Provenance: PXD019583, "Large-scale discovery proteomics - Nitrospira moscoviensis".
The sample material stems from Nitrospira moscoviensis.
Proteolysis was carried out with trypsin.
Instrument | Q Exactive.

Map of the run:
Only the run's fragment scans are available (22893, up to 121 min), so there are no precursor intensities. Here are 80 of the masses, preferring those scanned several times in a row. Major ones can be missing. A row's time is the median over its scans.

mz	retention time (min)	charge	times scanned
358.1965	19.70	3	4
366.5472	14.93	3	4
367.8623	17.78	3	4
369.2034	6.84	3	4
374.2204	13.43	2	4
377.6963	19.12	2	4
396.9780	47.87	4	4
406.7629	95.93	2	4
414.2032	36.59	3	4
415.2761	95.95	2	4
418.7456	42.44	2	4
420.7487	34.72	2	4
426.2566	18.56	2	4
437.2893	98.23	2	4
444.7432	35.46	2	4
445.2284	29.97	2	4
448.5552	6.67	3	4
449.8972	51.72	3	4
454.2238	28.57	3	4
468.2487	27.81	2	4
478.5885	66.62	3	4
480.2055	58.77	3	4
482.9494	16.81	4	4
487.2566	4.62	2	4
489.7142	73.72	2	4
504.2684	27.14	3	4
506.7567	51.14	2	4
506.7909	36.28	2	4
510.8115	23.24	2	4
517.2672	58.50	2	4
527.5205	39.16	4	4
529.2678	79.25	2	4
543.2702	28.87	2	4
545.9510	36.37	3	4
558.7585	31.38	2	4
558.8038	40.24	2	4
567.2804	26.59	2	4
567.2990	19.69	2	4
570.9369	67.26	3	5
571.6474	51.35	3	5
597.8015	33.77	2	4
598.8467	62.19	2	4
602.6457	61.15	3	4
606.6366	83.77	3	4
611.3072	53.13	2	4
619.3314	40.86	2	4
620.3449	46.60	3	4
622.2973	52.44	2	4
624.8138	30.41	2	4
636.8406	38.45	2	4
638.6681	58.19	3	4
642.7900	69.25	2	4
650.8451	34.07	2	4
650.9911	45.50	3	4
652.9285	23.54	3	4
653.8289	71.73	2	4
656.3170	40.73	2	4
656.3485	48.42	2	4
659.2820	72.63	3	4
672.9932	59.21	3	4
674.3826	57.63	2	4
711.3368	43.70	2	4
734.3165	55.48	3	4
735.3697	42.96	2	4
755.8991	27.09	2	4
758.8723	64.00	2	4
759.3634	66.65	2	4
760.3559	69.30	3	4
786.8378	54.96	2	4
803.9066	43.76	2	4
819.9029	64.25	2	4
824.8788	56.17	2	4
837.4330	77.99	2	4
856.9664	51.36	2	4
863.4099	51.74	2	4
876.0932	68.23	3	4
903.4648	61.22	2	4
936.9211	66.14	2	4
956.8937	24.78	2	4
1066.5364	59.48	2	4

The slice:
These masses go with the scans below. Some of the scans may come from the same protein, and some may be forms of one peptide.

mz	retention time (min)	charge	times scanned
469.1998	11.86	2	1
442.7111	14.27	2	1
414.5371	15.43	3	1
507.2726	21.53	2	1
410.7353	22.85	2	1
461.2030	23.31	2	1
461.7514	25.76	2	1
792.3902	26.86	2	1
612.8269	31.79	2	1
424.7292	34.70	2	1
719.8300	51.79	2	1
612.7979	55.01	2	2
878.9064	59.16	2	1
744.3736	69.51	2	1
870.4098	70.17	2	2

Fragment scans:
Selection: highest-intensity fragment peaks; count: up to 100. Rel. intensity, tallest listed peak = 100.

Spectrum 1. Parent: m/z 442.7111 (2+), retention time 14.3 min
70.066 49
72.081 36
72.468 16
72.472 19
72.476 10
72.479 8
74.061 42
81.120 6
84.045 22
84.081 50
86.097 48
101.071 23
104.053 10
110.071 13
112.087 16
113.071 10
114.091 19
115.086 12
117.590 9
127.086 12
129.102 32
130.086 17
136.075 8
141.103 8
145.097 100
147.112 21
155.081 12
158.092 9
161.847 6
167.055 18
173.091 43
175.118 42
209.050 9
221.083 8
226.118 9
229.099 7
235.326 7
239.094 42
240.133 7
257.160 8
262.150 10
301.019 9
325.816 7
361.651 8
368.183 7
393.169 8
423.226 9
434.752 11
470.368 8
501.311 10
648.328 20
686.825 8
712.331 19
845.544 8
Putative peptide: TAAAM[Oxidation]FEK - very likely
Peak assignments:
  147.112 y1
  423.226 y3
  712.331 y6
  173.091 b2
  129.102 y1-H2O
  130.086 y1-NH3
  155.081 b2-H2O
  226.118 b3-H2O
  74.061 a1
  145.097 a2
  84.045 E-H2O immonium
  84.081 K-NH3 immonium
  104.053 M immonium

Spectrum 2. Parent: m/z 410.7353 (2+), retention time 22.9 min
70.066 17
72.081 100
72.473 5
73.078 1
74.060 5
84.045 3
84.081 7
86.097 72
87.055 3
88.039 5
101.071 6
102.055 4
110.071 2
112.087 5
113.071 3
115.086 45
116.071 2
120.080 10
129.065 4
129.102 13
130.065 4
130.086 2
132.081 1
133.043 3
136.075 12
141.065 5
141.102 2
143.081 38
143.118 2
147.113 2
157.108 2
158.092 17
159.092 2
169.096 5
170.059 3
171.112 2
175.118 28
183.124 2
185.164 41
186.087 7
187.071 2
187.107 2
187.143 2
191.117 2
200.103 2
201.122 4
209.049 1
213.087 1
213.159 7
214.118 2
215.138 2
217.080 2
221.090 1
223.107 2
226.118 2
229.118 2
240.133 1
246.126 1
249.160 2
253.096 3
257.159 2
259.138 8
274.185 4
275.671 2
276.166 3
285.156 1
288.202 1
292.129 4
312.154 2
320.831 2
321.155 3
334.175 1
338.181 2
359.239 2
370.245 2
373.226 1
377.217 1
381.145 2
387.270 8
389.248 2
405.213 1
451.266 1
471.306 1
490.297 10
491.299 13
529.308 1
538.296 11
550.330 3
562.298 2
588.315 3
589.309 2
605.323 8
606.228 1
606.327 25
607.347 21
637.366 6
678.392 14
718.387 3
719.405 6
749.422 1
Putative peptide: AAAGYLVR - near certain
Peak assignments:
  175.118 y1
  274.185 y2
  387.270 y3
  550.330 y4
  275.671 y4^2+
  607.347 y5
  678.392 y6
  749.422 y7
  143.081 b2
  214.118 b3
  157.108 y1-H2O
  158.092 y1-NH3
  257.159 y2-NH3
  370.245 y3-NH3
  115.086 a2
  101.071 internal AG-CO
  129.065 internal AG
  185.164 internal LV-CO
  200.103 internal AAG
  213.159 internal LV
  221.090 internal GY
  292.129 internal AGY
  334.175 internal GYL
  405.213 internal AGYL
  72.081 V immonium
  86.097 L/I immonium
  112.087 R-NH3 immonium
  136.075 Y immonium
Probable co-eluting peptide: NAVSLYR/2 at m/z 411.72, with b2 186.087, b3 285.156, y2 338.181, y3 451.266, y4 538.296, y5 637.366

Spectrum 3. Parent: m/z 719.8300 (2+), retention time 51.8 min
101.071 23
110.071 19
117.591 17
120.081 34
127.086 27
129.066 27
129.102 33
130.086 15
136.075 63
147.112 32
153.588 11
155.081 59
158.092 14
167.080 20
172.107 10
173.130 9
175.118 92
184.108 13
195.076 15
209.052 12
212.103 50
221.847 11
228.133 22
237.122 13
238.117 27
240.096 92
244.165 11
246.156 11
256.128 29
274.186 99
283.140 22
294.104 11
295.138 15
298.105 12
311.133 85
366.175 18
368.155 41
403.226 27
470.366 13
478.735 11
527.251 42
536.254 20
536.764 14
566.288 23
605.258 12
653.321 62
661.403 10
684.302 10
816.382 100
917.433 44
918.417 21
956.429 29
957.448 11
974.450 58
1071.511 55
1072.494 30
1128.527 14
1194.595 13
Putative peptide: [Gln->pyro-Glu]-QQAGPGTYSYEVR - near certain
Peak assignments:
  175.118 y1
  274.186 y2
  403.226 y3
  566.288 y4
  653.321 y5
  816.382 y6
  917.433 y7
  974.450 y8
  1071.511 y9
  536.254 y9^2+
  1128.527 y10
  240.096 b2
  311.133 b3
  368.155 b4
  158.092 y1-NH3
  956.429 y8-H2O
  527.251 y9-H2O^2+
  294.104 b3-NH3
  605.258 b7-H2O
  212.103 a2
  283.140 a3
  127.086 internal GP-CO
  129.066 internal AG
  155.081 internal GP
  238.117 internal PGT-H2O
  256.128 internal PGT
  101.071 Q immonium
  136.075 Y immonium

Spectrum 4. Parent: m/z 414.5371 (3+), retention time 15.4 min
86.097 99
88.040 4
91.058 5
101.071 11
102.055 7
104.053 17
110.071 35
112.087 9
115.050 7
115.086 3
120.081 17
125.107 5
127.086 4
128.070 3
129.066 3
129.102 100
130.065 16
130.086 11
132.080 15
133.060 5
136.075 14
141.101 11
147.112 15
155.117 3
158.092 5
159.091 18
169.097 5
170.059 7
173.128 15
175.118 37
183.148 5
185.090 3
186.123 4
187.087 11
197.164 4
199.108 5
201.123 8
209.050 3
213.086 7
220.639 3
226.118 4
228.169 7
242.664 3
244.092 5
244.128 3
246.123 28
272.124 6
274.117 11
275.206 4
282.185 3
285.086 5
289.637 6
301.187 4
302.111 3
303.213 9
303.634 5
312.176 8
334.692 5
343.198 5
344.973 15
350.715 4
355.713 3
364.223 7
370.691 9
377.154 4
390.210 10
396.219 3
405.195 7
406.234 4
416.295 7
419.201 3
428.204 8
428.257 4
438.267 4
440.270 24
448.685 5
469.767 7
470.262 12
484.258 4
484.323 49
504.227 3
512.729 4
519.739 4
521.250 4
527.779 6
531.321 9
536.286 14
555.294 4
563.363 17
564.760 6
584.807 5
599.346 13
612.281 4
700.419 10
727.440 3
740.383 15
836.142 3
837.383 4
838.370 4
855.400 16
Putative peptide: LSWDGQDHRK - near certain
Peak assignments:
  147.112 y1
  303.213 y2
  440.270 y3
  220.639 y3^2+
  555.294 y4
  740.383 y6
  370.691 y6^2+
  855.400 y7
  428.204 y7^2+
  521.250 y8^2+
  564.760 y9^2+
  201.123 b2
  129.102 y1-H2O
  130.086 y1-NH3
  837.383 y7-H2O
  838.370 y7-NH3
  419.201 y7-H2O^2+
  512.729 y8-NH3^2+
  173.128 a2
  86.097 L/I immonium
  88.040 D immonium
  101.071 Q immonium
  110.071 H immonium
  112.087 R-NH3 immonium
  159.091 W immonium

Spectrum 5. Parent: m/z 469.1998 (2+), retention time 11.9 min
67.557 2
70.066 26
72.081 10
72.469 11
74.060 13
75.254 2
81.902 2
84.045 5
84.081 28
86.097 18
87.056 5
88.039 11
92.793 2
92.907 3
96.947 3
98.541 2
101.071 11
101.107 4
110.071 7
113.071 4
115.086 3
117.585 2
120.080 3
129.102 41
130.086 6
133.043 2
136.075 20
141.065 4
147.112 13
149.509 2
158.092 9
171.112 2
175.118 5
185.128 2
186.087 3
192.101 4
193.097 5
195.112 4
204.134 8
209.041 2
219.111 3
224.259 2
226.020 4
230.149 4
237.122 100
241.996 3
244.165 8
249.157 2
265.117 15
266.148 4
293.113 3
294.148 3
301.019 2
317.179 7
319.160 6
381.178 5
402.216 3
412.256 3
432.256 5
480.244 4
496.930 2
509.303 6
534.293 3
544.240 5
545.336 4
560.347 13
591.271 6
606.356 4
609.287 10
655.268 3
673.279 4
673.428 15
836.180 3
Putative peptide: TYEYSM[Oxidation]K - near certain
Peak assignments:
  147.112 y1
  294.148 y2
  381.178 y3
  544.240 y4
  673.279 y5
  265.117 b2
  129.102 y1-H2O
  130.086 y1-NH3
  230.149 y2-CH4SO
  317.179 y3-CH4SO
  480.244 y4-CH4SO
  609.287 y5-CH4SO
  655.268 y5-H2O
  74.060 a1
  237.122 a2
  84.045 E-H2O immonium
  84.081 K-NH3 immonium
  101.107 K immonium
  136.075 Y immonium

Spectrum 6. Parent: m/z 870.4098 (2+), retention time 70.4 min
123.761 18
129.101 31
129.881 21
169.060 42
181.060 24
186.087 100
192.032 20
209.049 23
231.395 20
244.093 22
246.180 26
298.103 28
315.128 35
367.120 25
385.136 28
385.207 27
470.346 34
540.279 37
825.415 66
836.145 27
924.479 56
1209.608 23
Putative peptide: ANESEADVVGLDYMVK - very likely
Peak assignments:
  246.180 y2
  540.279 y4
  825.415 y7
  924.479 y8
  1209.608 y11
  186.087 b2
  315.128 b3
  129.101 y1-H2O
  169.060 b2-NH3
  298.103 b3-NH3
  385.136 b4-NH3
  244.093 internal NE
  385.207 internal ADVV

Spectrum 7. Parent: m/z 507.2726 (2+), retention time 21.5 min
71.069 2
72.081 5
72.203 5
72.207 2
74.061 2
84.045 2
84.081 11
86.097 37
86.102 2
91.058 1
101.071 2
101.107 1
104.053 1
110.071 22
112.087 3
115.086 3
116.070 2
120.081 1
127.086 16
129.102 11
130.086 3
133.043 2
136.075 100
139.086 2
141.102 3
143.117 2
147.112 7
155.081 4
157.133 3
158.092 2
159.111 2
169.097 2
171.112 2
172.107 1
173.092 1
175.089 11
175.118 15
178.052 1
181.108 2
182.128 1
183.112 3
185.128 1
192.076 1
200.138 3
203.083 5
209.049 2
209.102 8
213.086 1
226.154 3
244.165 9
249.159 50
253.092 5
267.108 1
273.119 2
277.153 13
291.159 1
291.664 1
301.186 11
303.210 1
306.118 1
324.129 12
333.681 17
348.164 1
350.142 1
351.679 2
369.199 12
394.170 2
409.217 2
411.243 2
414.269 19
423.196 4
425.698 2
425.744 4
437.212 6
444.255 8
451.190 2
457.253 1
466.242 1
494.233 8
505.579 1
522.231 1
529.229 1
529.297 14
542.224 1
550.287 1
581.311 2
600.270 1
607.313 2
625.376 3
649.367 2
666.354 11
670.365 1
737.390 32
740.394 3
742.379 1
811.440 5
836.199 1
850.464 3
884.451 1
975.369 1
Putative peptide: YLAHDLGPK - near certain
Peak assignments:
  147.112 y1
  244.165 y2
  301.186 y3
  414.269 y4
  529.297 y5
  666.354 y6
  333.681 y6^2+
  737.390 y7
  369.199 y7^2+
  425.744 y8^2+
  277.153 b2
  600.270 b5
  129.102 y1-H2O
  130.086 y1-NH3
  226.154 y2-H2O
  249.159 a2
  127.086 internal GP-CO
  143.117 internal LG-CO
  155.081 internal GP
  157.133 internal LA-CO
  171.112 internal LG
  181.108 internal AH-CO
  185.128 internal LA
  209.102 internal AH
  253.092 internal HD
  324.129 internal AHD
  423.196 internal HDLG
  437.212 internal LAHD
  84.081 K-NH3 immonium
  86.097 L/I immonium
  101.107 K immonium
  110.071 H immonium
  136.075 Y immonium

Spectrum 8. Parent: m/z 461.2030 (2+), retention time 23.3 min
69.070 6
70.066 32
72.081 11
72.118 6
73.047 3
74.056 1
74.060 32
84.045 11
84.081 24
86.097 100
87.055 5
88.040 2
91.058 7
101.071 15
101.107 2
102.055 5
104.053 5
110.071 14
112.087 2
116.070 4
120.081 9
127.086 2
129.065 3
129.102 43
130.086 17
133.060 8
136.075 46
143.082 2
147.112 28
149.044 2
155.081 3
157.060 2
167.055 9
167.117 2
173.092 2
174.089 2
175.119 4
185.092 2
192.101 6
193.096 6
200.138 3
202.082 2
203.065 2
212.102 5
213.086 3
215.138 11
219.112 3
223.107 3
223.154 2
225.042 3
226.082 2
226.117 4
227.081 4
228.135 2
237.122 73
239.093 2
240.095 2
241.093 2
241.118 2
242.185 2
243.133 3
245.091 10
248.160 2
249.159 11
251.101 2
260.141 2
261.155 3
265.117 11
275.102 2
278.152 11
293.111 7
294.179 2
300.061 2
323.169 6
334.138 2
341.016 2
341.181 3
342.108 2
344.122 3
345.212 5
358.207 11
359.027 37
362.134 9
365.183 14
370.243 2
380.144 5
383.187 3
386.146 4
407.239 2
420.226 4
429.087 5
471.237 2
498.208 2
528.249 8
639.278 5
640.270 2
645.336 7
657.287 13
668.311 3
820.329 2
Relative to scan 5, the neutral mass is about 15.99 Da lighter. The peaks in common include scan 5's b2 and y1. Moved by the same mass: that scan's y2 to 278.152, y3 to 365.183, y4 to 528.249, y5 to 657.287.
Putative peptide: TYEYSMK - near certain
Peak assignments:
  147.112 y1
  278.152 y2
  365.183 y3
  528.249 y4
  657.287 y5
  265.117 b2
  129.102 y1-H2O
  130.086 y1-NH3
  260.141 y2-H2O
  639.278 y5-H2O
  74.060 a1
  237.122 a2
  362.134 internal EYS-H2O
  380.144 internal EYS
  84.045 E-H2O immonium
  84.081 K-NH3 immonium
  101.107 K immonium
  102.055 E immonium
  104.053 M immonium
  136.075 Y immonium

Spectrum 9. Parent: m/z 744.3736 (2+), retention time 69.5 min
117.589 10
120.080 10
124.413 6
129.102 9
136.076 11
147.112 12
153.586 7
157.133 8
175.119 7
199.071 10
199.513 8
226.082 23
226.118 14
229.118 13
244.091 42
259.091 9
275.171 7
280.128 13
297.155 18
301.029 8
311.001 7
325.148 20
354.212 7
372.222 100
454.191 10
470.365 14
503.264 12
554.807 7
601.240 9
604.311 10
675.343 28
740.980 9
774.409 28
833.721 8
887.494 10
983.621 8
Putative peptide: ENVEELVATMPGAK - near certain
Peak assignments:
  147.112 y1
  275.171 y3
  372.222 y4
  503.264 y5
  604.311 y6
  675.343 y7
  774.409 y8
  887.494 y9
  244.091 b2
  601.240 b5
  129.102 y1-H2O
  354.212 y4-H2O
  226.082 b2-H2O
  325.148 b3-H2O
  454.191 b4-H2O
  226.118 internal PGA
  229.118 internal VE
  259.091 internal EE

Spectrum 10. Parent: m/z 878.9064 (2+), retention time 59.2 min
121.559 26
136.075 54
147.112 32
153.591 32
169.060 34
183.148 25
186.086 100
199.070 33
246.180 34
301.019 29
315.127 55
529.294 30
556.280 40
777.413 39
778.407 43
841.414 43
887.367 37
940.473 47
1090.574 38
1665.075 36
Putative peptide: ANESEADVVGLDYM[Oxidation]VK as its M+1 isotope - very likely
Peak assignments:
  147.112 y1
  246.180 y2
  556.280 y4
  841.414 y7
  940.473 y8
  186.086 b2
  315.127 b3
  777.413 y7-CH4SO
  1090.574 y10-CH4SO
  169.060 b2-NH3
  136.075 Y immonium

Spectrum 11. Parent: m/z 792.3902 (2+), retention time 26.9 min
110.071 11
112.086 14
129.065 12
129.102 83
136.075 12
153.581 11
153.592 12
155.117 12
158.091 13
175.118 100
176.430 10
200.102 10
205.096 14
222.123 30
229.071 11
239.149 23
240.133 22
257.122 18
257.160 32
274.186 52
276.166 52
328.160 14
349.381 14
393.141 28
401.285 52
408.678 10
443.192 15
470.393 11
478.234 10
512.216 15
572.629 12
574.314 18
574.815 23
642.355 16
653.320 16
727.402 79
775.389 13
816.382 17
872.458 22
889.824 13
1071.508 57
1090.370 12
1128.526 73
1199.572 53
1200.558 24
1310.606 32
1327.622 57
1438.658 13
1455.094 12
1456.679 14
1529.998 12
Against scan 3, this peptide measures about 145.12 Da heavier. Recurring here: that scan's y1, y2, y5, y6, y9 and y10.
Putative peptide: KQQAGPGTYSYEVR - near certain
Peak assignments:
  175.118 y1
  274.186 y2
  653.320 y5
  816.382 y6
  1071.508 y9
  1128.526 y10
  1199.572 y11
  1327.622 y12
  257.160 b2
  1310.606 b12
  158.091 y1-NH3
  1438.658 y13-NH3
  239.149 b2-H2O
  240.133 b2-NH3
  129.065 internal AG
  200.102 internal QA
  257.122 internal QQ
  328.160 internal QQA
  112.086 R-NH3 immonium
  136.075 Y immonium

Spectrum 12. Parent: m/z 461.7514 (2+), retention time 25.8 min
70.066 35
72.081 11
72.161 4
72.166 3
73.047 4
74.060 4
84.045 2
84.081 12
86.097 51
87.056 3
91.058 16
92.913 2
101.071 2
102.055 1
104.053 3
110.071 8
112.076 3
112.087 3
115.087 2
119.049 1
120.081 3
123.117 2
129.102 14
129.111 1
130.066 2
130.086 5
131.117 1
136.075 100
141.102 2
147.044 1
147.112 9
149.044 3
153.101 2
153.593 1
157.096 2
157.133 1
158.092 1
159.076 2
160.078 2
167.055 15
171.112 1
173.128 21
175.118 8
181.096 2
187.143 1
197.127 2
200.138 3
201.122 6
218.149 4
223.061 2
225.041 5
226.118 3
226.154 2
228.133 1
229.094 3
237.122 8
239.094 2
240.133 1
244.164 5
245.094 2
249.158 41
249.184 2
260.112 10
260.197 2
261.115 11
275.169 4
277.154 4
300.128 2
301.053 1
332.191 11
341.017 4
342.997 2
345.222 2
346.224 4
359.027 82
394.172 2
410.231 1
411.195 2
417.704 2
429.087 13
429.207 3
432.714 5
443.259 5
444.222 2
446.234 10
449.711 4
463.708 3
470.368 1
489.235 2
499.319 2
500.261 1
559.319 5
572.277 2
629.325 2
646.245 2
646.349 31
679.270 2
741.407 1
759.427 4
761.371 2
Putative peptide: YLSLNGGAK - near certain
Peak assignments:
  147.112 y1
  218.149 y2
  275.169 y3
  332.191 y4
  446.234 y5
  559.319 y6
  646.349 y7
  759.427 y8
  277.154 b2
  129.102 y1-H2O
  130.086 y1-NH3
  200.138 y2-H2O
  201.122 y2-NH3
  429.207 y5-NH3
  629.325 y7-NH3
  249.158 a2
  228.133 internal LN
  229.094 internal NGG
  300.128 internal NGGA
  84.081 K-NH3 immonium
  86.097 L/I immonium
  87.056 N immonium
  136.075 Y immonium

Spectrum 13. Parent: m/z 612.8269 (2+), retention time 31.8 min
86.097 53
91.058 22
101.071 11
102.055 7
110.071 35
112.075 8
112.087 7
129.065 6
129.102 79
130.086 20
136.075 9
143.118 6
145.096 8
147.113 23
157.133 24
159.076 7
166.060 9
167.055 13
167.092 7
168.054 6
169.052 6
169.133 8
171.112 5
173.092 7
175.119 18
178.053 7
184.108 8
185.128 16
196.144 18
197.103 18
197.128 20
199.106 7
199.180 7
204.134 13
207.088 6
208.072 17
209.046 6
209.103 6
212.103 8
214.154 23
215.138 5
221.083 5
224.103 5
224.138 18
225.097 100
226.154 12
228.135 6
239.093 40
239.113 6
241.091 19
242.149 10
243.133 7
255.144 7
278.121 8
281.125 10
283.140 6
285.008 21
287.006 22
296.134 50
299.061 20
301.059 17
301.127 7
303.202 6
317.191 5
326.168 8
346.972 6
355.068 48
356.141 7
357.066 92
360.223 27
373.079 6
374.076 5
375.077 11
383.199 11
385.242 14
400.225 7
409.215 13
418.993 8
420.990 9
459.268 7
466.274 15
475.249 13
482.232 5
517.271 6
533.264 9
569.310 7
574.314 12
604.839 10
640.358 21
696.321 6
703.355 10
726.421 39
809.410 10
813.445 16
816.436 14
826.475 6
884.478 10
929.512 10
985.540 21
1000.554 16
Putative peptide: SHALLEVDGGVK - very likely
Peak assignments:
  147.113 y1
  303.202 y3
  360.223 y4
  475.249 y5
  574.314 y6
  703.355 y7
  816.436 y8
  929.512 y9
  1000.554 y10
  569.310 y11^2+
  225.097 b2
  296.134 b3
  409.215 b4
  326.168 b6^2+
  129.102 y1-H2O
  130.086 y1-NH3
  207.088 b2-H2O
  278.121 b3-H2O
  197.103 a2
  86.097 L/I immonium
  102.055 E immonium
  110.071 H immonium

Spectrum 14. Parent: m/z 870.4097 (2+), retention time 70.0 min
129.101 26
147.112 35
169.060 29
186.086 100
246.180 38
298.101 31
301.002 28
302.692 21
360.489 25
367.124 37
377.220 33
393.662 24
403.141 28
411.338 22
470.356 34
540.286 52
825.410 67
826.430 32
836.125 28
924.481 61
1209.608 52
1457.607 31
Same precursor as scan 6 and at about the same time. Shared peaks include that scan's b2, y2, y4, y7, y8 and y11.
Putative peptide: ANESEADVVGLDYMVK - near certain
Peak assignments:
  147.112 y1
  246.180 y2
  377.220 y3
  540.286 y4
  825.410 y7
  924.481 y8
  1209.608 y11
  186.086 b2
  129.101 y1-H2O
  169.060 b2-NH3
  298.101 b3-NH3
  403.141 internal SEAD

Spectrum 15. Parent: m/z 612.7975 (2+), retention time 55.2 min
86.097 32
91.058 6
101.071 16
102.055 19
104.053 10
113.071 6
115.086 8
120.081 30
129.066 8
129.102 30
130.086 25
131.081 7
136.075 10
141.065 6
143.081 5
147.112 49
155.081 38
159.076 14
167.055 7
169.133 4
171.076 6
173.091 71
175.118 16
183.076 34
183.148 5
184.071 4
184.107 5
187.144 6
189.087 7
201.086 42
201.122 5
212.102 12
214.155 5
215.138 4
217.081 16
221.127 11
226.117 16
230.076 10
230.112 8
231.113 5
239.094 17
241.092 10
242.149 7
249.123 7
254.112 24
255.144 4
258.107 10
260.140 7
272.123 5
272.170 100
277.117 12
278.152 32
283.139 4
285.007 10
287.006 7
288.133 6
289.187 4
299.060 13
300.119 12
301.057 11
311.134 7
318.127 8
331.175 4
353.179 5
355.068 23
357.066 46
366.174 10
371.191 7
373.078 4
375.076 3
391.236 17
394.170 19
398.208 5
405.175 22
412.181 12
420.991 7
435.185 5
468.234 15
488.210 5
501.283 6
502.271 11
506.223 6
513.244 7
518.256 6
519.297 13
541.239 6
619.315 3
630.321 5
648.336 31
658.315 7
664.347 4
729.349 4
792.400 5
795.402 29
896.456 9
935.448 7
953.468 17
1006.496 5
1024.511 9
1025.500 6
Putative peptide: EAAGTFEQLMK - near certain
Peak assignments:
  147.112 y1
  278.152 y2
  391.236 y3
  519.297 y4
  648.336 y5
  795.402 y6
  398.208 y6^2+
  896.456 y7
  953.468 y8
  1024.511 y9
  201.086 b2
  272.123 b3
  129.102 y1-H2O
  130.086 y1-NH3
  260.140 y2-H2O
  501.283 y4-H2O
  502.271 y4-NH3
  630.321 y5-H2O
  468.234 y8-H2O^2+
  1006.496 y9-H2O
  183.076 b2-H2O
  254.112 b3-H2O
  311.134 b4-H2O
  412.181 b5-H2O
  102.055 a1
  173.091 a2
  115.086 internal AA-CO
  129.066 internal AG
  131.081 internal GT-CO
  141.065 internal GT-H2O
  143.081 internal AA
  159.076 internal GT
  212.102 internal AGT-H2O
  214.155 internal QL-CO
  221.127 internal TF-CO
  230.112 internal AGT
  231.113 internal TF-H2O
  242.149 internal QL
  249.123 internal TF
  258.107 internal EQ
  277.117 internal FE
  353.179 internal EQL-H2O
  371.191 internal EQL
  405.175 internal FEQ
  435.185 internal GTFE
  506.223 internal TFEQ
  518.256 internal FEQL
  86.097 L/I immonium
  101.071 Q immonium
  104.053 M immonium
  120.081 F immonium

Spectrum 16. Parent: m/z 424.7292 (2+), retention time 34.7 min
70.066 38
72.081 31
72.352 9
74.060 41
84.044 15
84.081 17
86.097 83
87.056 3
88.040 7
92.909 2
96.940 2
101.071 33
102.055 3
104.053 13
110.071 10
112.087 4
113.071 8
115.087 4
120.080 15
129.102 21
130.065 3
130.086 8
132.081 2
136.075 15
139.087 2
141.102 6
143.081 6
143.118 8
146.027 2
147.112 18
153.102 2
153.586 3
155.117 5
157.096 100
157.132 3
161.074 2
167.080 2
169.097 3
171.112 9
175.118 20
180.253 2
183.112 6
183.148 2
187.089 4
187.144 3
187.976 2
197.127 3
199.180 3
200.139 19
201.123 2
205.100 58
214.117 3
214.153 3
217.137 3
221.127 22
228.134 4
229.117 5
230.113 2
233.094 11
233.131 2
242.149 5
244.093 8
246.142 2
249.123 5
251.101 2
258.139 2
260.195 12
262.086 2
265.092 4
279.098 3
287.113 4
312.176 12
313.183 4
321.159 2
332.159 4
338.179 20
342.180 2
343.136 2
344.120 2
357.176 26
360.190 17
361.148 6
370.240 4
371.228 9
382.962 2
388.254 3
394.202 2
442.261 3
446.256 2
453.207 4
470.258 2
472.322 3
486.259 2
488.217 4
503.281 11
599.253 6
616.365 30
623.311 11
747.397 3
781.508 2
Putative peptide: TMLDQIK - near certain
Peak assignments:
  147.112 y1
  260.195 y2
  388.254 y3
  503.281 y4
  616.365 y5
  747.397 y6
  233.094 b2
  129.102 y1-H2O
  130.086 y1-NH3
  370.240 y3-H2O
  371.228 y3-NH3
  486.259 y4-NH3
  74.060 a1
  205.100 a2
  357.176 internal LDQ
  470.258 internal LDQI
  488.217 internal MLDQ
  84.044 Q-NH3 immonium
  84.081 K-NH3 immonium
  86.097 L/I immonium
  88.040 D immonium
  101.071 Q immonium
  104.053 M immonium

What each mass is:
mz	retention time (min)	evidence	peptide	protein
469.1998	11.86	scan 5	TYEYSM[Oxidation]K	Peptidase M48 domain-containing protein (A0A0K2G986)
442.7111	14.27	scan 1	TAAAM[Oxidation]FEK	Peptidase M48 domain-containing protein (A0A0K2G986)
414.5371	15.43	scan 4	LSWDGQDHRK	Uncharacterized protein (A0A0K2G7J4)
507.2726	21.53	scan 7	YLAHDLGPK	fabI
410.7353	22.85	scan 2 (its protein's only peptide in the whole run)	AAAGYLVR	Putative Ribonuclease Z (A0A0K2G7H4) (rests on one peptide)
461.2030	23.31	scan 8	TYEYSMK	Peptidase M48 domain-containing protein (A0A0K2G986)
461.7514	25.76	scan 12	YLSLNGGAK	Peptidase M48 domain-containing protein (A0A0K2G986)
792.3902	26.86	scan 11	KQQAGPGTYSYEVR	Uncharacterized protein (A0A0K2G7J4)
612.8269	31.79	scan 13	SHALLEVDGGVK	cbbE
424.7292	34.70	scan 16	TMLDQIK	cbbE
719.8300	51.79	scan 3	[Gln->pyro-Glu]-QQAGPGTYSYEVR	Uncharacterized protein (A0A0K2G7J4)
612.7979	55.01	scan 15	EAAGTFEQLMK	Peptidase M48 domain-containing protein (A0A0K2G986)
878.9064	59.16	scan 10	ANESEADVVGLDYM[Oxidation]VK as its M+1 isotope	Peptidase M48 domain-containing protein (A0A0K2G986)
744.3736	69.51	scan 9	ENVEELVATMPGAK	fabI
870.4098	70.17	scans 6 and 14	ANESEADVVGLDYMVK	Peptidase M48 domain-containing protein (A0A0K2G986)

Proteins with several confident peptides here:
- Scans 1, 5, 6, 8, 10, 12, 14 and 15: 5 peptides of Peptidase M48 domain-containing protein (NITMOv2_1069, A0A0K2G986). These scans cover residues 198-204, 213-228, 235-245, 318-325 and 397-405 of its 420 residues.
- Scans 3, 4 and 11: 3 peptides of Uncharacterized protein (NITMOv2_0482, A0A0K2G7J4). These scans cover residues 117-139 of its 166 residues.
- Scans 7 and 9: 2 peptides of Enoyl-[acyl-carrier-protein] reductase [NADH] (fabI, A0A0K2G6S1). These scans cover residues 45-58 and 170-178 of its 259 residues.
- Scans 13 and 16: 2 peptides of Ribulose-phosphate 3-epimerase (cbbE, A0A0K2G709). These scans cover residues 163-181 of its 233 residues.